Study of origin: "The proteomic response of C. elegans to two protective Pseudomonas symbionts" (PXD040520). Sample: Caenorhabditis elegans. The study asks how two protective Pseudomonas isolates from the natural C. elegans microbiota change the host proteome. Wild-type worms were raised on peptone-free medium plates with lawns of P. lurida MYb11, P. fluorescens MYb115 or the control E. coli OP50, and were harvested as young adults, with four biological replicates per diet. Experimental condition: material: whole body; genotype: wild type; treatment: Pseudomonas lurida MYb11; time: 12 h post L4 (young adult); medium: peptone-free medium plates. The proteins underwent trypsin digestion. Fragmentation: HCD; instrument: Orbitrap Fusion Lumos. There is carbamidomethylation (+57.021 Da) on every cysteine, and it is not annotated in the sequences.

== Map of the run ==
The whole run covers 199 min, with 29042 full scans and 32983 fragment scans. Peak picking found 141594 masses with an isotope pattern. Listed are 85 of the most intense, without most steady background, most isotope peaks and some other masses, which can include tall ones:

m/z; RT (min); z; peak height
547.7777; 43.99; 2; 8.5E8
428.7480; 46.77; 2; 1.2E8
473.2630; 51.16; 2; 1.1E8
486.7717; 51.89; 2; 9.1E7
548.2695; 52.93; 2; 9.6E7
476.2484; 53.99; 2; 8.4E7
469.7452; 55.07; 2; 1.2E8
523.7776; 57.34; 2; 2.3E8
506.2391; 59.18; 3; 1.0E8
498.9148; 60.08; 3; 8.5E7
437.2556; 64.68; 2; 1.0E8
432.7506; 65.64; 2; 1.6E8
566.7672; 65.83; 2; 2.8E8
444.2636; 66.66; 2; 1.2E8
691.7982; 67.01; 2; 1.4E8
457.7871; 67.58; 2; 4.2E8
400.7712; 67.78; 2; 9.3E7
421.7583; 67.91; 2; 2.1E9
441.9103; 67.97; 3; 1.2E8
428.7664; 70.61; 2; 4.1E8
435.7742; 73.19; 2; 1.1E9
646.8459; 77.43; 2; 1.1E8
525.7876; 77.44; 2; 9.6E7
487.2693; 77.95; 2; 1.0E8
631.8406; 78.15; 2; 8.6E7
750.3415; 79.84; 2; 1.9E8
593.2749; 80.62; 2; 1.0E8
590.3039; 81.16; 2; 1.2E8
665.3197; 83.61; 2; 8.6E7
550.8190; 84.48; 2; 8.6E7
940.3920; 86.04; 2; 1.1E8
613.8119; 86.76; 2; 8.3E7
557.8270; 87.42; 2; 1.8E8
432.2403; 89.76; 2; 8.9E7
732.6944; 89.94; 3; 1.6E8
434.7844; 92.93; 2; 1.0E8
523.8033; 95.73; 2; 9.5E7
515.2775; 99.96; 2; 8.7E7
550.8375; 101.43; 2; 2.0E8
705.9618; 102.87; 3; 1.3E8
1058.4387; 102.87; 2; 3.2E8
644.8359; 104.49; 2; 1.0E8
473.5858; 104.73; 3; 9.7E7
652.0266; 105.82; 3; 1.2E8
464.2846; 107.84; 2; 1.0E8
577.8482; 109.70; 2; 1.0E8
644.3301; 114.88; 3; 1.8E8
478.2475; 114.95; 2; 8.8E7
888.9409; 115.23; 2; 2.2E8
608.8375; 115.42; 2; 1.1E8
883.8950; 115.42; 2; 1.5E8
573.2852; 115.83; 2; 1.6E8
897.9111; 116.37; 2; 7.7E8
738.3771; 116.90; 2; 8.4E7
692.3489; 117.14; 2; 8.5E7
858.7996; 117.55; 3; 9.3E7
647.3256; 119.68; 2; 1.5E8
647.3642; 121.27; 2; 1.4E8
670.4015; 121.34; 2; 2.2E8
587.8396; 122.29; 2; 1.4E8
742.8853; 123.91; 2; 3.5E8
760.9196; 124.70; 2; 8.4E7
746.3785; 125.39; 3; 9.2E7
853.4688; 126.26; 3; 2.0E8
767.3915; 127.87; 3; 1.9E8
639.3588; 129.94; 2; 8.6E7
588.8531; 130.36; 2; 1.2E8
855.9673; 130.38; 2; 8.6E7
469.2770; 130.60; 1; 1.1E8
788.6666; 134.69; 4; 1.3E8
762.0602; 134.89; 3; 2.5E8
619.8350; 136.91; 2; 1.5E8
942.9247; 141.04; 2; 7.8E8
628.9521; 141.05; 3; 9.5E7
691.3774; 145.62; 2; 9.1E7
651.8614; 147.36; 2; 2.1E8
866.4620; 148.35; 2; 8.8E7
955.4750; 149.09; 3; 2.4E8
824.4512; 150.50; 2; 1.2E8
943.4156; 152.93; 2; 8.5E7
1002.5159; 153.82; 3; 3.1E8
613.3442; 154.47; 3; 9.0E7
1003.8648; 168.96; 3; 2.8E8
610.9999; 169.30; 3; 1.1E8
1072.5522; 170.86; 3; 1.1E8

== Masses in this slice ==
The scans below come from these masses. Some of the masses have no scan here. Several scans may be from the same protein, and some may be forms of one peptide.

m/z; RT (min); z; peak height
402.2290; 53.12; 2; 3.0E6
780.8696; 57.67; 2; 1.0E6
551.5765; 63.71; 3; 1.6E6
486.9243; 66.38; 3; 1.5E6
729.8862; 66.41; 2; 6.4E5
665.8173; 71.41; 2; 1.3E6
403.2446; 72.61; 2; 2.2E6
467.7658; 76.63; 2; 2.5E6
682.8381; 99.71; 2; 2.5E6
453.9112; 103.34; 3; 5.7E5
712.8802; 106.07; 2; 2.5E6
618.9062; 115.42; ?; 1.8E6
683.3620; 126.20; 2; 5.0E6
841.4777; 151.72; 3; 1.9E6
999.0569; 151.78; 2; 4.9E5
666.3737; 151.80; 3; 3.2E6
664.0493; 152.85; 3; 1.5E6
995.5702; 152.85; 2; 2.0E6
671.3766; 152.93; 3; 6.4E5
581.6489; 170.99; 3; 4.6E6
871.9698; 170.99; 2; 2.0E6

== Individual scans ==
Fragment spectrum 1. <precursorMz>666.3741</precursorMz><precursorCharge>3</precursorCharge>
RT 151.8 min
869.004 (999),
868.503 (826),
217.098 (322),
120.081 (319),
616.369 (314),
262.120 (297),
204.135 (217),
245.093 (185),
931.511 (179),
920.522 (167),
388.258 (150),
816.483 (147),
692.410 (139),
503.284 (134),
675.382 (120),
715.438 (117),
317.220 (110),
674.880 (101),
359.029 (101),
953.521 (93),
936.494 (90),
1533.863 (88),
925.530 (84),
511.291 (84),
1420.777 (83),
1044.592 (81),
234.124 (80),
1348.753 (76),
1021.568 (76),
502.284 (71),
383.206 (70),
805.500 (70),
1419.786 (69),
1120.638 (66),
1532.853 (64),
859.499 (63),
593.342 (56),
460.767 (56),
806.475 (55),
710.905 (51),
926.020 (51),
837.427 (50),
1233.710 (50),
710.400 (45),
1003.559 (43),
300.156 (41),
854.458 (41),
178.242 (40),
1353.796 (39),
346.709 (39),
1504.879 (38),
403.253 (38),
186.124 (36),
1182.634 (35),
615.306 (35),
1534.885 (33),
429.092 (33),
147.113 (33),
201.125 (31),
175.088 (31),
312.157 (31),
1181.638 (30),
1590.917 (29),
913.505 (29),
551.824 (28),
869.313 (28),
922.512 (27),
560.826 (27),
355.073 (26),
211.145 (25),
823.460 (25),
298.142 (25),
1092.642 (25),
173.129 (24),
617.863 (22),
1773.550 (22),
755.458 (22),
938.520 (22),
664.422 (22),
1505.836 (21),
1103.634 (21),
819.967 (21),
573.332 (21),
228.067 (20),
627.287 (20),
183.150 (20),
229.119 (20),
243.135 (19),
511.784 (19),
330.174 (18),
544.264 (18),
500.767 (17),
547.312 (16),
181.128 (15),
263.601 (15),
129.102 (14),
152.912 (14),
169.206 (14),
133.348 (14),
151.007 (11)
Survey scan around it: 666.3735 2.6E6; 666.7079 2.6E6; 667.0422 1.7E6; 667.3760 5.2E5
Suggested sequence: FNPERPLVLDTVLDAIGK
Match probability: 99%
Protein: Cystathionine beta-synthase cbs-1 (cbs-1, G5EFH8)
Fragment ions: Imm-F (120.08) | y1-H2O (129.10) | y1 (147.11) | int. TV-CO (173.13) | int. PL-CO (183.15) | y2-H2O (186.12) | int. TV (201.13) | y2 (204.14) | int. PL (211.15) | int. LD (229.12) | a2 (234.12) | b2-NH3 (245.09) | b2 (262.12) | int. LDA (300.16) | y3 (317.22) | int. PER (383.21) | y4 (388.26) | y5 (503.28) | int. PERPL (593.34) | y6 (616.37) | b5-NH3 (627.29) | int. PERPLV (692.41) | y7 (715.44) | y14^2 (755.46) | y8 (816.48) | y15^2 (819.97) | b7-NH3 (837.43) | b7 (854.46) | y16-H2O^2 (859.50) | y16^2 (868.50) | y16^2 M+1 (869.00) | y9-H2O (913.51) | y17^2 (925.53) | b17^2 (926.02) | y9 (931.51) | b8-NH3 (936.49) | b8 (953.52) | y10 (1044.59) | b10 (1181.64) | b10 M+1 (1182.63) | y13 (1353.80)

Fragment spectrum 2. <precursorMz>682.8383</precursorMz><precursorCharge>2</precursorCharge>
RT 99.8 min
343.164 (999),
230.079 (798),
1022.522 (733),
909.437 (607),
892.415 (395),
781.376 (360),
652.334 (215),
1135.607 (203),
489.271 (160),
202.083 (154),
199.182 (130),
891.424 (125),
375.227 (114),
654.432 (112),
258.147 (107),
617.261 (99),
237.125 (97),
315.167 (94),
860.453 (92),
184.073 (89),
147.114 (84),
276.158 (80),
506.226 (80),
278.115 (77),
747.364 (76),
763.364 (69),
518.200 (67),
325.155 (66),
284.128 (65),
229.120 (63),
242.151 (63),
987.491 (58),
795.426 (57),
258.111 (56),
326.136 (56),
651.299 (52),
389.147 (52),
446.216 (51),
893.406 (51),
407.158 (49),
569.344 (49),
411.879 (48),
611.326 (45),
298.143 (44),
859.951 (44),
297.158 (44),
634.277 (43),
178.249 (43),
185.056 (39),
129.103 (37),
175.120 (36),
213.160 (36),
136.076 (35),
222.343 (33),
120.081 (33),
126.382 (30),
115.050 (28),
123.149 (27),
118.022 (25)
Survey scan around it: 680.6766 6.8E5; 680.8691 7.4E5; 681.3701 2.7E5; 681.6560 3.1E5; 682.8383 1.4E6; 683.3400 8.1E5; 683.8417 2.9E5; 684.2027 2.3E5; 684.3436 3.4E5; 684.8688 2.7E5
Suggested sequence: NDLLQEYNVEK
Match probability: 99%
Protein: Cystathionine beta-synthase cbs-1 (cbs-1, G5EFH8)
Fragment ions: y1-H2O (129.10) | Imm-Y (136.08) | y1 (147.11) | a2 (202.08) | int. DL (229.12) | b2 (230.08) | int. LQ (242.15) | int. QE (258.11) | y2-H2O (258.15) | y2 (276.16) | int. YN (278.12) | a3 (315.17) | b3-H2O (325.16) | b3-NH3 (326.14) | b3 (343.16) | y3 (375.23) | int. EYN-H2O (389.15) | int. EYN (407.16) | y7-H2O^2 (446.22) | y4 (489.27) | int. EYNV (506.23) | y5 (652.33) | y6-H2O (763.36) | y6 (781.38) | y7-H2O (891.42) | y7-NH3 (892.42) | y7 (909.44) | y8 (1022.52) | y9 (1135.61)

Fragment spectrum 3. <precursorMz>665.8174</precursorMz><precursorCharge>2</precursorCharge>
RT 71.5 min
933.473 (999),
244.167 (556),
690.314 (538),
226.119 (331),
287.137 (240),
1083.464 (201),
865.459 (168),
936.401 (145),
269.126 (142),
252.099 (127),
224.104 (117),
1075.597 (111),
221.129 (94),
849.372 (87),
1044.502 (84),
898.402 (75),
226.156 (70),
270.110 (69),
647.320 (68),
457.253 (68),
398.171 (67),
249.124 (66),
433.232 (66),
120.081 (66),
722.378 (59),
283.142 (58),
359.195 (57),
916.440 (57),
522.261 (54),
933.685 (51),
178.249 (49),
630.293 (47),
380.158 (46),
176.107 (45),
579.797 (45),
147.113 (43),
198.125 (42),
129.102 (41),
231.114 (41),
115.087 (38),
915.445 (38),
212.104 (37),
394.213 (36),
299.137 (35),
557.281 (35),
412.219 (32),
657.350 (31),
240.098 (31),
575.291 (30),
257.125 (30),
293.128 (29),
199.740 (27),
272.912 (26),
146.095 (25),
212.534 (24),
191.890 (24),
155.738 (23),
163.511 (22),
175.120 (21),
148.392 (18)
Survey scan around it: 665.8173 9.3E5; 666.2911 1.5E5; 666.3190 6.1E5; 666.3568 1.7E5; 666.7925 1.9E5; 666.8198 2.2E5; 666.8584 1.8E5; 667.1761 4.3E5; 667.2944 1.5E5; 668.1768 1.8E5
Suggested sequence: DGPQPNSIYDPK
Match probability: 99%
Protein: Cystathionine beta-synthase cbs-1 (cbs-1, G5EFH8)
Fragment ions: y1-H2O (129.10) | y1 (147.11) | y2-H2O (226.16) | y2 (244.17) | b3-H2O (252.10) | b3 (270.11) | int. GPQ (283.14) | int. PNS (299.14) | y3 (359.20) | b4-H2O (380.16) | b4 (398.17) | int. PNSI (412.22) | y4 (522.26) | int. PNSIY (575.29) | y10^2 (579.80) | int. PNSIYD (690.31) | y6 (722.38) | y8-NH3 (916.44) | y8 (933.47) | y9-NH3 (1044.50)

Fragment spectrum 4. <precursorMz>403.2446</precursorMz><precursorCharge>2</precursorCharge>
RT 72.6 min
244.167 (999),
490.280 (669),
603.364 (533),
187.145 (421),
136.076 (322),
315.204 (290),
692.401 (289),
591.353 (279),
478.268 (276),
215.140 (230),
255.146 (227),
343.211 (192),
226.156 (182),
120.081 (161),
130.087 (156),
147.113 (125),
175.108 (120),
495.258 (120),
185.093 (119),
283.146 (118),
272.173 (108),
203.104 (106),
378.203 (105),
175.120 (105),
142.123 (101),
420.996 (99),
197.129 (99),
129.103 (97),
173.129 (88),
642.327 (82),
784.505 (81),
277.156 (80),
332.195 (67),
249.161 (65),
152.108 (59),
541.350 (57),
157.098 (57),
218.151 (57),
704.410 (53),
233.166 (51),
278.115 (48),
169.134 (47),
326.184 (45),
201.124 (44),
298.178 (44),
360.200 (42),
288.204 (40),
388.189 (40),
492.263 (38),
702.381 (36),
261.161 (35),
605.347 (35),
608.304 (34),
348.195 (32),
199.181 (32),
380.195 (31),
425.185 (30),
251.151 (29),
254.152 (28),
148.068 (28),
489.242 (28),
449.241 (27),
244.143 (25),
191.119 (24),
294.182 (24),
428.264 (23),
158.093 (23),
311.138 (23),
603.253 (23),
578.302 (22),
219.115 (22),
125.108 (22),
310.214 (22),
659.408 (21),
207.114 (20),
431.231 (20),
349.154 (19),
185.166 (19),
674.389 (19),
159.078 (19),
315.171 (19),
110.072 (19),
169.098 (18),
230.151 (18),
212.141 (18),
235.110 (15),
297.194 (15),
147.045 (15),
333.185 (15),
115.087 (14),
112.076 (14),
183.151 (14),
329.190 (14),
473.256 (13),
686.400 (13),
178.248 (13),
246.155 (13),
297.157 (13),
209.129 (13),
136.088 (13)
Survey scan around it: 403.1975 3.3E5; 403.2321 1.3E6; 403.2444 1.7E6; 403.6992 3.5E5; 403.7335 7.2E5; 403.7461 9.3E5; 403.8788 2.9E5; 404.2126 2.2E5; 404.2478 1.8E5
Suggested sequence: LTIYAPK
Match probability: 99%
Protein: Cystathionine beta-synthase cbs-1 (cbs-1, G5EFH8)
Fragment ions: y1-H2O (129.10) | y1-NH3 (130.09) | Imm-Y (136.08) | y1 (147.11) | a2 (187.15) | b2-H2O (197.13) | b2 (215.14) | y2-H2O (226.16) | y2 (244.17) | y3-H2O (297.19) | y3-NH3 (298.18) | b3-H2O (310.21) | y3 (315.20) | int. IYA (348.20) | int. TIY (378.20) | int. TIYA (449.24) | y4 (478.27) | y5 (591.35) | y6-H2O (674.39) | y6 (692.40)

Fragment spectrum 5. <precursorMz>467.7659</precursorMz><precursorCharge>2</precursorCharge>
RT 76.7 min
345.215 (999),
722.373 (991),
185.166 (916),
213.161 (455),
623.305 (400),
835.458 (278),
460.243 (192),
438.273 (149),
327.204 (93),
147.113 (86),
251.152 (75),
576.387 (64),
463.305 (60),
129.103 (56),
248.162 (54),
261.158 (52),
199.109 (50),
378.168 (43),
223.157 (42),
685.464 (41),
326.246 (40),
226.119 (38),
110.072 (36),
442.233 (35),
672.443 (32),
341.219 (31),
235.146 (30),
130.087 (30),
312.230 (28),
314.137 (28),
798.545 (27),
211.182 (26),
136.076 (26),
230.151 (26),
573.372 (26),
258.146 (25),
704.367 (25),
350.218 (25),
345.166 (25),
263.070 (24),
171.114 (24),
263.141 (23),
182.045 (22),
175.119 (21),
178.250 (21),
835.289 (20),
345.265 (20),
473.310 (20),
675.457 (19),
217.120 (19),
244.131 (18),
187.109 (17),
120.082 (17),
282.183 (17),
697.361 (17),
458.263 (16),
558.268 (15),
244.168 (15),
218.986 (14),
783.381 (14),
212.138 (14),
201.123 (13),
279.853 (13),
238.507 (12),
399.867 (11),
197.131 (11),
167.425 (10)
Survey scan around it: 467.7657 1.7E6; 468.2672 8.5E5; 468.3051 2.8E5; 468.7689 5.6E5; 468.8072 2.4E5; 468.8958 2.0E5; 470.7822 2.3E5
Suggested sequence: VLVYDPTK
Match probability: 99%
Protein: Cystathionine beta-synthase cbs-1 (cbs-1, G5EFH8)
Fragment ions: y1-H2O (129.10) | y1-NH3 (130.09) | Imm-Y (136.08) | y1 (147.11) | int. PT-CO (171.11) | a2 (185.17) | int. PT (199.11) | b2 (213.16) | y2-H2O (230.15) | int. VY-CO (235.15) | y2 (248.16) | int. VY (263.14) | b3 (312.23) | int. DPT (314.14) | y3-H2O (327.20) | y3 (345.22) | int. VYD (378.17) | y4-H2O (442.23) | y4 (460.24) | y5 (623.31) | y6-H2O (704.37) | y6 (722.37) | y7 (835.46)

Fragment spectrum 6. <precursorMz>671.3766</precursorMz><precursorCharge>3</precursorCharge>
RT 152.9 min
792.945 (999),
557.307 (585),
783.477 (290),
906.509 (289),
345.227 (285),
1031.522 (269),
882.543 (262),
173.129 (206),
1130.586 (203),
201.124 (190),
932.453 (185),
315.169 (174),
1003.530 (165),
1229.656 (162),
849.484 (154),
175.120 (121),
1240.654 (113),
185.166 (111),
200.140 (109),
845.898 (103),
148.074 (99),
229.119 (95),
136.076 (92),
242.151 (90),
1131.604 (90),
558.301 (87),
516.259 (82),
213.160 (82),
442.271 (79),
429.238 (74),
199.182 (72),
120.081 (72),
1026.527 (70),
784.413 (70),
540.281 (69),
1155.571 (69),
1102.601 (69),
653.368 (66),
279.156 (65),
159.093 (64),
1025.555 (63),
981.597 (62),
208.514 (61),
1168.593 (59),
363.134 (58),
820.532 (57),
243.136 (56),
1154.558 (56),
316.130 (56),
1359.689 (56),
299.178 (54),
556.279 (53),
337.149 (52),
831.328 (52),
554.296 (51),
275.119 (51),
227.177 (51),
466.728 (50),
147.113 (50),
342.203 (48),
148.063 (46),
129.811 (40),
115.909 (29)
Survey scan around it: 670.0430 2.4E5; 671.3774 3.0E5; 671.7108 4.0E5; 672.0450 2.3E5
Suggested sequence: SLNLPAEANVVVLLPDGIR and a sodium ion in place of a proton (+21.982 Da), position not fixed by the fragments
Match probability: 90%
Protein: Cystathionine beta-synthase cbs-1 (cbs-1, G5EFH8)
Fragment ions: a2 (173.13) | y1 (175.12) | int. VL-CO (185.17) | int. LL-CO (199.18) | b2 (201.12) | int. VL (213.16) | int. LL (227.18) | y5^2 (279.16) | b3 (315.17) | y3 (345.23) | y5-NH3 (540.28) | y5 (557.31) | y6-NH3 (653.37) | y7 (783.48) | y15^2 (792.95) | y16^2 (849.48) | y8 (882.54) | y17^2 (906.51) | b9 (932.45) | a10 (1003.53) | b10 (1031.52) | b11 (1130.59) | b12 (1229.66)

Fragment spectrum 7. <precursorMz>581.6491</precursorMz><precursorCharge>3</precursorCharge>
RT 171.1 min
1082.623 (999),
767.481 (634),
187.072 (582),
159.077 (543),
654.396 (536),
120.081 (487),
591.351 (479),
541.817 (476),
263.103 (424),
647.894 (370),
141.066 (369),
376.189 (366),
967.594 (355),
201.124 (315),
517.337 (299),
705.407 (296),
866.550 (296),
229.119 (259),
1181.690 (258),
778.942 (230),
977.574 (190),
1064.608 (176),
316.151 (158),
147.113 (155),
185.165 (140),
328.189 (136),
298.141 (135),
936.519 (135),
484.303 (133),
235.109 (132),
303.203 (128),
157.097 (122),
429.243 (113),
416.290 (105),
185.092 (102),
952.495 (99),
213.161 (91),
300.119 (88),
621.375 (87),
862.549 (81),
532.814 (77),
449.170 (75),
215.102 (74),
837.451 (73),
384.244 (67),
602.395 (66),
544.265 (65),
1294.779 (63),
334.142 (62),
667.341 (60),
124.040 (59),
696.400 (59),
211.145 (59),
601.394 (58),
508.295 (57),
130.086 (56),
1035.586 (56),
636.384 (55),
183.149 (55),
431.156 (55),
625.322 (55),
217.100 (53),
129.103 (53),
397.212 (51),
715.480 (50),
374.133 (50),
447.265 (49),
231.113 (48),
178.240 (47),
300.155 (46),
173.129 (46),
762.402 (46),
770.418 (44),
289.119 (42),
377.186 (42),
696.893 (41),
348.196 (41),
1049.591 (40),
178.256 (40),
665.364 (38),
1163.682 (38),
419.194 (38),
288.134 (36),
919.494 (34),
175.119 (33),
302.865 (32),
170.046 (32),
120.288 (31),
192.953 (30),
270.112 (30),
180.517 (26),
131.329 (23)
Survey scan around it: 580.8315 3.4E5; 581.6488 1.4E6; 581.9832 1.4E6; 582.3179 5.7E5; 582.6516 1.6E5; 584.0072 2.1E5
Suggested sequence: GEFDLVDTVLHTLGVK
Match probability: 99%
Protein: Cystathionine beta-synthase cbs-1 (cbs-1, G5EFH8)
Fragment ions: Imm-F (120.08) | y1-H2O (129.10) | y1-NH3 (130.09) | y1 (147.11) | int. GV (157.10) | a2 (159.08) | int. TV-CO (173.13) | int. LV-CO (185.17) | b2 (187.07) | int. TV (201.12) | int. LV (213.16) | int. VD (215.10) | int. DL (229.12) | int. FD-CO (235.11) | int. FD (263.10) | int. VDT-H2O (298.14) | y3 (303.20) | int. VDT (316.15) | int. DLV (328.19) | b3 (334.14) | int. FDL (376.19) | y7^2 (384.24) | y4 (416.29) | b4-H2O (431.16) | b4 (449.17) | y9^2 (484.30) | y5 (517.34) | y10-H2O^2 (532.81) | y10^2 (541.82) | y11^2 (591.35) | y6-H2O (636.38) | y12^2 (647.89) | y6 (654.40) | y13-H2O^2 (696.40) | y13-NH3^2 (696.89) | y13^2 (705.41) | y7 (767.48) | y14^2 (778.94) | y8 (866.55) | y9 (967.59) | y10-H2O (1064.61) | y10 (1082.62) | y11-H2O (1163.68) | y11 (1181.69) | y12 (1294.78)

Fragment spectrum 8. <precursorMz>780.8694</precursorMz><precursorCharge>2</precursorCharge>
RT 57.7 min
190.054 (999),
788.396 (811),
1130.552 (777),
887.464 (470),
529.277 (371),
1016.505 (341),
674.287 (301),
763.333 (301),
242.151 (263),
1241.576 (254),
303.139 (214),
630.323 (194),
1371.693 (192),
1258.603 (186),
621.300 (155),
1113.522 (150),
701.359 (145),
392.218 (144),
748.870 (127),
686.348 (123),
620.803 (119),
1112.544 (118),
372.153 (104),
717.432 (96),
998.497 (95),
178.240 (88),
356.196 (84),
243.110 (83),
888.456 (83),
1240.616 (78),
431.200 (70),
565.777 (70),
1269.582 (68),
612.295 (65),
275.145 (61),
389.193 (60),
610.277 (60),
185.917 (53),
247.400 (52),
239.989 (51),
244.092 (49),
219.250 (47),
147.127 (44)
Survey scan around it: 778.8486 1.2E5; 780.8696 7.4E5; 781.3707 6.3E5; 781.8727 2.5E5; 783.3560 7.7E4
Suggested sequence: [+42.0106]-M[+15.9949]IQNEVSATHGSTK
Match probability: 99%
Protein: Cystathionine beta-synthase cbs-1 (cbs-1, G5EFH8)
Fragment ions: b1 (190.05) | int. IQ (242.15) | int. QN (243.11) | int. NE (244.09) | a2 (275.15) | b2 (303.14) | int. IQN (356.20) | int. QNE (372.15) | y4 (392.22) | b3 (431.20) | y5 (529.28) | y11^2 (565.78) | y12-H2O^2 (620.80) | y12-NH3^2 (621.30) | y6 (630.32) | b5 (674.29) | y13^2 (686.35) | y7 (701.36) | precursor-CH4SO^2 (748.87) | y8 (788.40) | y9 (887.46) | y10-H2O (998.50) | y10 (1016.51) | y11-H2O (1112.54) | y11-NH3 (1113.52) | y11 (1130.55) | y12-H2O (1240.62) | y12-NH3 (1241.58) | y12 (1258.60) | y13 (1371.69)

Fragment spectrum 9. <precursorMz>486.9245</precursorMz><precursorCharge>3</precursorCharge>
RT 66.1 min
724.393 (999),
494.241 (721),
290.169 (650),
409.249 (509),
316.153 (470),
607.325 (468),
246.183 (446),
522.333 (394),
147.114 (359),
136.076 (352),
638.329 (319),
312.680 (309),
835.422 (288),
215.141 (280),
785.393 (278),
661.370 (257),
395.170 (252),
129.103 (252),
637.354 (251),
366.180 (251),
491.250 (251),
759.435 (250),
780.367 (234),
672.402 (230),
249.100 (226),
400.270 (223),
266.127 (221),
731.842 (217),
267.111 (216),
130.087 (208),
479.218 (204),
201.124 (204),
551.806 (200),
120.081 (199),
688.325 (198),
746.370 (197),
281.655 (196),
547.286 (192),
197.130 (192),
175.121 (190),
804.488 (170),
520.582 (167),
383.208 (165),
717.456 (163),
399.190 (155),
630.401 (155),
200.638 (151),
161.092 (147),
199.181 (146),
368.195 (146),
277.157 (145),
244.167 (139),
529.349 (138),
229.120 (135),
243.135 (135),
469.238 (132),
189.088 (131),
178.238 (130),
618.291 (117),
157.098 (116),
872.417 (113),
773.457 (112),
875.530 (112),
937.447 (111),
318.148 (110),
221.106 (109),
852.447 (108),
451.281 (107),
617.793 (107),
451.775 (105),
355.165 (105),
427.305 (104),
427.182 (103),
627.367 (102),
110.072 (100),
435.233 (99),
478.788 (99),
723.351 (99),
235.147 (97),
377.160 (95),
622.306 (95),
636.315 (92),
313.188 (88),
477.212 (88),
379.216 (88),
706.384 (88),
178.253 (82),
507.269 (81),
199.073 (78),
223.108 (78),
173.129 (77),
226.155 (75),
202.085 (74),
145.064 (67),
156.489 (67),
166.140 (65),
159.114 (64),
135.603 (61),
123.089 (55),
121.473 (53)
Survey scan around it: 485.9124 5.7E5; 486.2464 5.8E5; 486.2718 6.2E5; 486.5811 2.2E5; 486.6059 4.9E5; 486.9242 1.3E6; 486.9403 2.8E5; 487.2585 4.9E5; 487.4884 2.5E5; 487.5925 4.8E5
Suggested sequence: VEHQLQSDIYVK
Match probability: 99%
Protein: Cystathionine beta-synthase cbs-1 (cbs-1, G5EFH8)
Fragment ions: Imm-H (110.07) | y1-H2O (129.10) | y1-NH3 (130.09) | Imm-Y (136.08) | y1 (147.11) | a2 (201.12) | b2 (229.12) | y2 (246.18) | int. SDI (316.15) | b3 (366.18) | b6^2 (368.20) | int. EHQ-H2O (377.16) | int. EHQ (395.17) | y3 (409.25) | b4-NH3 (477.21) | int. SDIY (479.22) | int. DIYV (491.25) | b4 (494.24) | int. HQLQ (507.27) | y4 (522.33) | b5 (607.33) | y5 (637.35) | y6-H2O (706.38) | y6 (724.39) | y7-NH3 (835.42) | y7 (852.45) | b8 (937.45)

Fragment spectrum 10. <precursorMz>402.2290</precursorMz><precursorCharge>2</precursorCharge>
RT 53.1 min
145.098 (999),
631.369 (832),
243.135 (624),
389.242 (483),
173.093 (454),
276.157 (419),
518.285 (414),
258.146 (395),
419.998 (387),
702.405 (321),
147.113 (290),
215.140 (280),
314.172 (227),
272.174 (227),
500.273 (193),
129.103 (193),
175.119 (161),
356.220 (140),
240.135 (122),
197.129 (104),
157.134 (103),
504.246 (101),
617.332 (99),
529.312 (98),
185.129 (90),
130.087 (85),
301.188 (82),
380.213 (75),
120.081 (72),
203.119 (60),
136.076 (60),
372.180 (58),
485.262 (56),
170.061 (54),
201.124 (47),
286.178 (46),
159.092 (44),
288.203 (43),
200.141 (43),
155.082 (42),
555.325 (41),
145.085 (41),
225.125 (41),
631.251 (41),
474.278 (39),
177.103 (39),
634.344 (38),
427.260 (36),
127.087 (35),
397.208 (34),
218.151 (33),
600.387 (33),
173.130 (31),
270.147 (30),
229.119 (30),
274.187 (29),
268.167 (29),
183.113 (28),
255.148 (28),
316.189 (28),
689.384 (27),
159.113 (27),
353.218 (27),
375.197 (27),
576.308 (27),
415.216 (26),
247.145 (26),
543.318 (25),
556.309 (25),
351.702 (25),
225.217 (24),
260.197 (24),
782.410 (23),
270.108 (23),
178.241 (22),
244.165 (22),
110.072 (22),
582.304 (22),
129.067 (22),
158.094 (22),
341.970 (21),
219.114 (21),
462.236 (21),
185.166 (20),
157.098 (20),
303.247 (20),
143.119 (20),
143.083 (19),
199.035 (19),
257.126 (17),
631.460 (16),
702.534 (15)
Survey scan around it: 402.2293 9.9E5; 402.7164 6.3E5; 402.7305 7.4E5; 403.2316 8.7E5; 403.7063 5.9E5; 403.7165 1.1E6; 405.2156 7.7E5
Suggested sequence: TALEIEK
Match probability: 99%
Protein: Cystathionine beta-synthase cbs-1 (cbs-1, G5EFH8)
Fragment ions: y1-H2O (129.10) | y1-NH3 (130.09) | a2 (145.10) | y1 (147.11) | b2-H2O (155.08) | int. AL-CO (157.13) | b2 (173.09) | int. AL (185.13) | int. LE-CO (215.14) | int. LE-H2O (225.13) | int. LE (243.14) | y2-H2O (258.15) | b3-H2O (268.17) | y2 (276.16) | b3 (286.18) | int. ALE (314.17) | y5^2 (316.19) | int. LEI (356.22) | int. EIE (372.18) | y3 (389.24) | b4-H2O (397.21) | b4 (415.22) | int. ALEI (427.26) | int. LEIE (485.26) | y4-H2O (500.27) | y4 (518.29) | y5 (631.37) | y6 (702.41)

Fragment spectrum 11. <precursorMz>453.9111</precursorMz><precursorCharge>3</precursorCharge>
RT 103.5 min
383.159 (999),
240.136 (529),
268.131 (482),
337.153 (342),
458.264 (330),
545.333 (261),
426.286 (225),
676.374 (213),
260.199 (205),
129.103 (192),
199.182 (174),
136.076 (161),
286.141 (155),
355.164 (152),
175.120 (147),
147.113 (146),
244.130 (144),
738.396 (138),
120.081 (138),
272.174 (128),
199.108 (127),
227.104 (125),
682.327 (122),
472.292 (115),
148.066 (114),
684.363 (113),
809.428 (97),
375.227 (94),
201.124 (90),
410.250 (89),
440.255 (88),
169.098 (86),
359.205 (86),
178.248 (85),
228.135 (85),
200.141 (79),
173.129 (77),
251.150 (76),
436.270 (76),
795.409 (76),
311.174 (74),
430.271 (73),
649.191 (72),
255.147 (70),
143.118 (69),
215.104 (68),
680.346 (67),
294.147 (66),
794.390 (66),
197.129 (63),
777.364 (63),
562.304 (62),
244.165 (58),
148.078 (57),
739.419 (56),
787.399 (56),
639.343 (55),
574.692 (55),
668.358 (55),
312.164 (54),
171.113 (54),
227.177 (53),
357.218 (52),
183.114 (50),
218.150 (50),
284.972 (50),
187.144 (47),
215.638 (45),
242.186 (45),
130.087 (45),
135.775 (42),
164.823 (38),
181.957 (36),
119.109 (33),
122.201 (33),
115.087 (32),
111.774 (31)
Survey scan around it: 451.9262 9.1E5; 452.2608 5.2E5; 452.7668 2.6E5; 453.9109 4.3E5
Suggested sequence: KDTIPEMGLDLK
Match probability: 99%
Protein: Cystathionine beta-synthase cbs-1 (cbs-1, G5EFH8)
Fragment ions: y1-H2O (129.10) | y1-NH3 (130.09) | y1 (147.11) | b2-NH3 (227.10) | y2-H2O (242.19) | b2 (244.13) | y2 (260.20) | int. GLD (286.14) | y3-H2O (357.22) | y3 (375.23) | a4 (430.27) | b4-H2O (440.26) | b4 (458.26) | y5 (545.33) | y6 (676.37) | b6 (684.36) | y7-H2O (787.40)

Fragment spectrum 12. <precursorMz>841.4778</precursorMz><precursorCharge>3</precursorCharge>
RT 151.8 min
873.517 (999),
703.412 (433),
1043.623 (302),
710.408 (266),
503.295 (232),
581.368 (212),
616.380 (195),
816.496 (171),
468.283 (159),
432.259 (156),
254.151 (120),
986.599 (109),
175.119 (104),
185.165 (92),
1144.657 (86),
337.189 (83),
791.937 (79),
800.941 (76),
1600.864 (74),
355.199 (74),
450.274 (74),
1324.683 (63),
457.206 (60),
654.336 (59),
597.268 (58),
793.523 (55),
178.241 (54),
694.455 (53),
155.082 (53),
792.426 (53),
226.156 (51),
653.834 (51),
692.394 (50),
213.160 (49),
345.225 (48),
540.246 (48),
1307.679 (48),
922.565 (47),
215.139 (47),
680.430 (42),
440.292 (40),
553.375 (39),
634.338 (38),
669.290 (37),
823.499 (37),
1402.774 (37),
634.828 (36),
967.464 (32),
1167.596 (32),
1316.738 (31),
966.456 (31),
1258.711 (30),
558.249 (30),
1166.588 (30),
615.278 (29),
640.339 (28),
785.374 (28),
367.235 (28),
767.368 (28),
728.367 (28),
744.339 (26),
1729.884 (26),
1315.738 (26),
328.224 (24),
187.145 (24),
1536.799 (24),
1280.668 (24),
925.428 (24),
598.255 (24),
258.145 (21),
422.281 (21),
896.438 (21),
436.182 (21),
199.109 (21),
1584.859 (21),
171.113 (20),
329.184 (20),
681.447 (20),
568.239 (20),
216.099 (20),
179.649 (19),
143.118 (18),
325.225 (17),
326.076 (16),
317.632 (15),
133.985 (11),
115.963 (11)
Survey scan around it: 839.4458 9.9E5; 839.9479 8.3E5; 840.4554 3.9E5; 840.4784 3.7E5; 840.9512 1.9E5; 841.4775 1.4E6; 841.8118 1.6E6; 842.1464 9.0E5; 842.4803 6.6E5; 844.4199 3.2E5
Suggested sequence: LVPGVTLIEPTSGNTGIGLSLASAVR
Match probability: 95%
Protein: Cystathionine beta-synthase cbs-1 (cbs-1, G5EFH8)
Fragment ions: int. GI-CO (143.12) | int. PG (155.08) | int. GI (171.11) | y1 (175.12) | a2 (185.17) | int. TL-CO (187.15) | int. PT (199.11) | b2 (213.16) | int. TL (215.14) | int. NT (216.10) | int. VPG (254.15) | int. GVT (258.15) | int. TLI (328.22) | int. TGIG (329.18) | y3 (345.23) | int. PGVT (355.20) | b4 (367.24) | y4 (432.26) | int. PTSGN (457.21) | int. PGVTL (468.28) | y5 (503.30) | int. PGVTLI (581.37) | y6 (616.38) | b7 (680.43) | y7 (703.41) | y17-H2O^2 (791.94) | y17-NH3^2 (792.43) | b8 (793.52) | y17^2 (800.94) | y8 (816.50) | y9 (873.52) | b9 (922.57) | y10 (986.60) | y11 (1043.62) | y12 (1144.66) | y13 (1258.71) | y14 (1315.74) | y14 M+1 (1316.74) | y15 (1402.77) | y17 (1600.86)

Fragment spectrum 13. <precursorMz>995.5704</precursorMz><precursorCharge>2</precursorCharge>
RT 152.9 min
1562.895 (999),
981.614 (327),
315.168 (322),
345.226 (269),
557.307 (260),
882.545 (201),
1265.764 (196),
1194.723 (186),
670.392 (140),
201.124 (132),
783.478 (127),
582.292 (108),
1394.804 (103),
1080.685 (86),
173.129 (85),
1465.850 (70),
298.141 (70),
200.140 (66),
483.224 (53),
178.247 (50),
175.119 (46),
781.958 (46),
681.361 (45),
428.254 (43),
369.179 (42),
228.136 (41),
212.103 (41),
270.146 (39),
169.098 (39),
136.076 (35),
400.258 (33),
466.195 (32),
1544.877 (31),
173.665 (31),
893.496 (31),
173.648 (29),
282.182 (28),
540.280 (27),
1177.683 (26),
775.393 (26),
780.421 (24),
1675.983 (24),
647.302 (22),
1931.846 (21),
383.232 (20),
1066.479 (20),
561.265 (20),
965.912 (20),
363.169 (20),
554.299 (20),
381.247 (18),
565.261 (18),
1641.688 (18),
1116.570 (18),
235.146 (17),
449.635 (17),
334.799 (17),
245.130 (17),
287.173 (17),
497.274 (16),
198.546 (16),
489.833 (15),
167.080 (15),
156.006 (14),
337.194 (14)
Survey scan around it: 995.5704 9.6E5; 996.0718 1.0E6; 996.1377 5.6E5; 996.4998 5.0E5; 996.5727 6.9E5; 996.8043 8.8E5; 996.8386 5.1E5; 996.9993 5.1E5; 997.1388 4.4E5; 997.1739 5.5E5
Compared with scan 6, this peptide measures about 21.98 Da lighter. Recurring here: that scan's b2, b3, y1, y3, y5, y7 and y8. Shifted by that mass, divided by the ion's charge: scan 6's y15^2 to 781.96.
Suggested sequence: SLNLPAEANVVVLLPDGIR
Match probability: 99%
Protein: Cystathionine beta-synthase cbs-1 (cbs-1, G5EFH8)
Fragment ions: int. PA (169.10) | a2 (173.13) | y1 (175.12) | int. LN-CO (200.14) | b2 (201.12) | int. LN (228.14) | int. LPA (282.18) | a3 (287.17) | b3-NH3 (298.14) | b3 (315.17) | y3 (345.23) | int. PAEA (369.18) | a4 (400.26) | b4 (428.25) | int. PAEAN (483.22) | y5-NH3 (540.28) | y5 (557.31) | int. PAEANV (582.29) | y6 (670.39) | y15^2 (781.96) | y7 (783.48) | y8 (882.55) | y9 (981.61) | y10 (1080.69) | y11 (1194.72) | y12 (1265.76) | y13 (1394.80) | y14 (1465.85) | y15-H2O (1544.88) | y15 (1562.90) | y16 (1675.98)

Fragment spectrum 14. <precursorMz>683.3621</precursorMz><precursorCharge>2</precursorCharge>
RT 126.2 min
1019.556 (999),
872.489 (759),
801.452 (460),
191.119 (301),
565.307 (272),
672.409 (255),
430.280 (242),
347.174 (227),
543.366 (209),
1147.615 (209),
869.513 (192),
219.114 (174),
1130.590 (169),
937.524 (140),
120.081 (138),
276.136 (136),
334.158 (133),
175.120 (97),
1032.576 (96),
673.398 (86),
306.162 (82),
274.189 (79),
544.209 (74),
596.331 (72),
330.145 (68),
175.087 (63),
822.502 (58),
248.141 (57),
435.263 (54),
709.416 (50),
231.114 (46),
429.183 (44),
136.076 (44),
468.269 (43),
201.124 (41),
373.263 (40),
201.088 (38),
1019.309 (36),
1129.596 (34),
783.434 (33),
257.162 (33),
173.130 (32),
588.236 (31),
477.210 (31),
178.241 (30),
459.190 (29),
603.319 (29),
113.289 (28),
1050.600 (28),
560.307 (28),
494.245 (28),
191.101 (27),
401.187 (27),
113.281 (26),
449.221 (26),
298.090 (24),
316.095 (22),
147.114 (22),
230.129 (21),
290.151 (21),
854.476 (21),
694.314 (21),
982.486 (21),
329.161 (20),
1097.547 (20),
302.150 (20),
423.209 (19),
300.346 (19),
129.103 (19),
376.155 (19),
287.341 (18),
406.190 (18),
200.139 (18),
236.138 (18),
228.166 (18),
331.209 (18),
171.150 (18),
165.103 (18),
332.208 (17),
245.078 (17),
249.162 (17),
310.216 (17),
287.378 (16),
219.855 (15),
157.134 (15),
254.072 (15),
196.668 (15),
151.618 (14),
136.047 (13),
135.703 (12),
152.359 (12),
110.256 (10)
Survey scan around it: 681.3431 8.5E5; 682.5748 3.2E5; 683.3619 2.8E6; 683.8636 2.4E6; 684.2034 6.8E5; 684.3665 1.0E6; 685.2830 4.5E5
Suggested sequence: AFQFAEEIGVVR
Match probability: 99%
Protein: Cystathionine beta-synthase cbs-1 (cbs-1, G5EFH8)
Fragment ions: Imm-F (120.08) | y1 (175.12) | a2 (191.12) | int. AE (201.09) | b2 (219.11) | int. FQ-CO (248.14) | y2-NH3 (257.16) | y2 (274.19) | int. FQ (276.14) | b3-H2O (329.16) | b3-NH3 (330.15) | b3 (347.17) | y3 (373.26) | int. FQF (423.21) | y4 (430.28) | b4 (494.25) | y5 (543.37) | y10-H2O^2 (565.31) | y6 (672.41) | y7-H2O (783.43) | y7 (801.45) | y8-H2O (854.48) | y8 (872.49) | y9 (1019.56) | y10-NH3 (1130.59) | y10 (1147.62)

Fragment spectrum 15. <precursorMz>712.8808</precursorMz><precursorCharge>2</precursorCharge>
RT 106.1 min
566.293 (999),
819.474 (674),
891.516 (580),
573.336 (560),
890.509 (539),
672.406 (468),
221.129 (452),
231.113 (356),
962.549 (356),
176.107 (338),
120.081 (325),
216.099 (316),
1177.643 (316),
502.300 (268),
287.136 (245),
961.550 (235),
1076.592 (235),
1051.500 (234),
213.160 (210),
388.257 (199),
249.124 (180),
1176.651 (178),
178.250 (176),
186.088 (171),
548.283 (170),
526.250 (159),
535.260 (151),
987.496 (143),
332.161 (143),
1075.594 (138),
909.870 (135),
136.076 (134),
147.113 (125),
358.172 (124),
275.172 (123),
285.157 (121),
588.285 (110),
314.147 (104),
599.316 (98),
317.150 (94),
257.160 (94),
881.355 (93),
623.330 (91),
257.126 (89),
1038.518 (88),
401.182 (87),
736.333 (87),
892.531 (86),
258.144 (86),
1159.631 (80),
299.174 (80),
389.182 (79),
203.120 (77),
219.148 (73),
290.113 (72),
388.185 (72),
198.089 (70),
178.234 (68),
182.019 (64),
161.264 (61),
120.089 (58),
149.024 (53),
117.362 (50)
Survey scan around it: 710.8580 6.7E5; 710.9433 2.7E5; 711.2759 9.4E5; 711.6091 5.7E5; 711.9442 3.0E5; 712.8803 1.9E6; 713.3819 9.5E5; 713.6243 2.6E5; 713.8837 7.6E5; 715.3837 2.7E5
Suggested sequence: FTTNAAFVANLQK
Match probability: 99%
Protein: Cystathionine beta-synthase cbs-1 (cbs-1, G5EFH8)
Fragment ions: Imm-F (120.08) | y1 (147.11) | int. NA (186.09) | int. TN-H2O (198.09) | int. TN (216.10) | a2 (221.13) | b2-H2O (231.11) | b2 (249.12) | int. NAA (257.13) | y2-H2O (257.16) | y2-NH3 (258.14) | y2 (275.17) | int. VAN (285.16) | int. TNA (287.14) | int. ANL (299.17) | b3-H2O (332.16) | int. TNAA (358.17) | int. TTNA (388.19) | y3 (388.26) | y4 (502.30) | y5 (573.34) | b6-H2O (588.29) | y6 (672.41) | b7-NH3 (736.33) | y7 (819.47) | y8 (890.51) | y8 M+1 (891.52) | y9 (961.55) | y10 (1075.59) | y11 (1176.65)

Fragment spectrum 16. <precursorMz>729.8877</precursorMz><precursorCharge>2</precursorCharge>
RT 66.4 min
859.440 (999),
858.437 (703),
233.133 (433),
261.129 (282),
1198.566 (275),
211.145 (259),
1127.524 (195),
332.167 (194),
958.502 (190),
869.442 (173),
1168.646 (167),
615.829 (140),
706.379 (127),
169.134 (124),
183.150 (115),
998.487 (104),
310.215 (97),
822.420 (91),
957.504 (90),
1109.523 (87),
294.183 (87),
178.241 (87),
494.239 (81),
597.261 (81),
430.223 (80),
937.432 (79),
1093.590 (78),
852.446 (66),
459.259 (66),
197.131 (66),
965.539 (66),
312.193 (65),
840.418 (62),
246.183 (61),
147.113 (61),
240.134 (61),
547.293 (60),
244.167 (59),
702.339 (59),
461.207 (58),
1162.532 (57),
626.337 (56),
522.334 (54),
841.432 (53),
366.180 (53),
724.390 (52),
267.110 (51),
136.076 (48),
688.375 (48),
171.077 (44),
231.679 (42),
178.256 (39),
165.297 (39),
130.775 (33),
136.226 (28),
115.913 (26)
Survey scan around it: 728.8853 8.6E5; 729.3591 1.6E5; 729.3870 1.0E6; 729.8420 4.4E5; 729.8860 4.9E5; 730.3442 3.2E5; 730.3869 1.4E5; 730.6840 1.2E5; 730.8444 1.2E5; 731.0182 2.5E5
The same neutral mass as scan 9, in a different charge state and at about the same time. The peaks in common include scan 9's b3, b4, b8, y1, y2, y4, y6 and y7.
Suggested sequence: VEHQLQSDIYVK
Match probability: 90%
Protein: Cystathionine beta-synthase cbs-1 (cbs-1, G5EFH8)
Fragment ions: Imm-Y (136.08) | y1 (147.11) | y2 (246.18) | b3 (366.18) | b4 (494.24) | y4 (522.33) | y9^2 (547.29) | y10^2 (615.83) | y6-H2O (706.38) | y6 (724.39) | b7 (822.42) | y7 (852.45) | b8 (937.43) | y8 (965.54) | y9 (1093.59)

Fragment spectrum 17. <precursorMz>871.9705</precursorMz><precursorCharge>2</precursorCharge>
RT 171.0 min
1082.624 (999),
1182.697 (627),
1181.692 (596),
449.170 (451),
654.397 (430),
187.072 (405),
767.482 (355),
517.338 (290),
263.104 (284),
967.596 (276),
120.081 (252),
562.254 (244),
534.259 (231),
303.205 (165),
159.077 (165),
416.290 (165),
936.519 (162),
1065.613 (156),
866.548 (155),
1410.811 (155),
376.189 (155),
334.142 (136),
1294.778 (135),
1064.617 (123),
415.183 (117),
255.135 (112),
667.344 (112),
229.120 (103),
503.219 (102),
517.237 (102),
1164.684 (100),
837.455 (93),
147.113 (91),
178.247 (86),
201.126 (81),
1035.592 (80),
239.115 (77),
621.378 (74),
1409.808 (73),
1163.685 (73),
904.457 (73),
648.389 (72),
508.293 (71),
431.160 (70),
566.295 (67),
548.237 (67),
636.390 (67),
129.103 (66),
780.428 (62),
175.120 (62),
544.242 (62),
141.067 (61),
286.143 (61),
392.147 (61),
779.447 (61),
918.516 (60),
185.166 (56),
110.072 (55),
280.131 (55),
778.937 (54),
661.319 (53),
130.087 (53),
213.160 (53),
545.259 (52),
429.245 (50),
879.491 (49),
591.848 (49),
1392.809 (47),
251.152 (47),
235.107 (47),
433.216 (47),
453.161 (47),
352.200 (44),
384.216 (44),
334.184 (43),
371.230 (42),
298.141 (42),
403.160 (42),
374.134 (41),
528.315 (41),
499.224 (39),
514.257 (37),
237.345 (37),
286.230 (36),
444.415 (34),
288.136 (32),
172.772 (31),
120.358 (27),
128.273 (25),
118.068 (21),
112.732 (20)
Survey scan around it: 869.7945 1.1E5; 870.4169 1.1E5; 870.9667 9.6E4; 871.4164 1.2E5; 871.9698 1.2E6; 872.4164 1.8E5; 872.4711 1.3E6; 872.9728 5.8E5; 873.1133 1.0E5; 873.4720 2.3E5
The same neutral mass as scan 7, in a different charge state and at about the same time. Recurring here: that scan's y6, y7, y8, y9, y10, y11, y12 and y14^2.
Suggested sequence: GEFDLVDTVLHTLGVK
Match probability: 99%
Protein: Cystathionine beta-synthase cbs-1 (cbs-1, G5EFH8)
Fragment ions: Imm-H (110.07) | Imm-F (120.08) | y1-H2O (129.10) | y1-NH3 (130.09) | y1 (147.11) | a2 (159.08) | int. LV-CO (185.17) | b2 (187.07) | int. TV (201.13) | int. LV (213.16) | int. DL (229.12) | int. FD-CO (235.11) | int. HT (239.12) | int. LH (251.15) | int. FD (263.10) | y3 (303.21) | b3 (334.14) | int. LHT (352.20) | int. TLGV (371.23) | int. EFD-H2O (374.13) | int. FDL (376.19) | int. EFD (392.15) | y4 (416.29) | b4-H2O (431.16) | b4 (449.17) | y5 (517.34) | a5 (534.26) | b5-H2O (544.24) | b5 (562.25) | y6-H2O (636.39) | y6 (654.40) | b6 (661.32) | y7 (767.48) | y14^2 (778.94) | y8 (866.55) | y9 (967.60) | y10-H2O (1064.62) | y10-H2O M+1 (1065.61) | y10 (1082.62) | y11-H2O (1163.69) | y11-H2O M+1 (1164.68) | y11 (1181.69) | y11 M+1 (1182.70) | y12 (1294.78) | y13 (1409.81)

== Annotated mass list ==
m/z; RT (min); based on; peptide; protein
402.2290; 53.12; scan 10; TALEIEK; cbs-1
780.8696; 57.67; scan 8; [+42.0106]-M[+15.9949]IQNEVSATHGSTK; cbs-1
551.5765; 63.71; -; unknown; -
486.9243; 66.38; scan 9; VEHQLQSDIYVK; cbs-1
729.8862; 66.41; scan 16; VEHQLQSDIYVK; cbs-1
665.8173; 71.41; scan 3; DGPQPNSIYDPK; cbs-1
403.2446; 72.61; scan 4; LTIYAPK; cbs-1
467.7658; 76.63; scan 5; VLVYDPTK; cbs-1
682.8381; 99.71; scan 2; NDLLQEYNVEK; cbs-1
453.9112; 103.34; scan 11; KDTIPEMGLDLK; cbs-1
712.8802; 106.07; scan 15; FTTNAAFVANLQK; cbs-1
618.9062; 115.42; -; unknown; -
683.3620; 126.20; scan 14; AFQFAEEIGVVR; cbs-1
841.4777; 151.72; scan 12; LVPGVTLIEPTSGNTGIGLSLASAVR; cbs-1
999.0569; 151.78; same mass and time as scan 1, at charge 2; FNPERPLVLDTVLDAIGK; cbs-1
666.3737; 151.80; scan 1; FNPERPLVLDTVLDAIGK; cbs-1
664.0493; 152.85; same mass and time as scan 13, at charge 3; SLNLPAEANVVVLLPDGIR; cbs-1
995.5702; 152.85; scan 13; SLNLPAEANVVVLLPDGIR; cbs-1
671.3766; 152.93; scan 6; SLNLPAEANVVVLLPDGIR plus a sodium ion in place of a proton (+21.982 Da), site not determined; cbs-1
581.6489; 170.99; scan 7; GEFDLVDTVLHTLGVK; cbs-1
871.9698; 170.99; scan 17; GEFDLVDTVLHTLGVK; cbs-1

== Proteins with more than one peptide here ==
- Scans 1, 2, 3, 4, 5, 6, 7, 8, 9, 10, 11, 12, 13, 14, 15, 16 and 17: 14 peptides of Cystathionine beta-synthase cbs-1 (cbs-1, G5EFH8). These scans cover residues 1-14, 40-51, 69-80, 107-129, 160-179, 226-248, 328-347, 371-388, 441-466 and 666-684 of its 704 residues.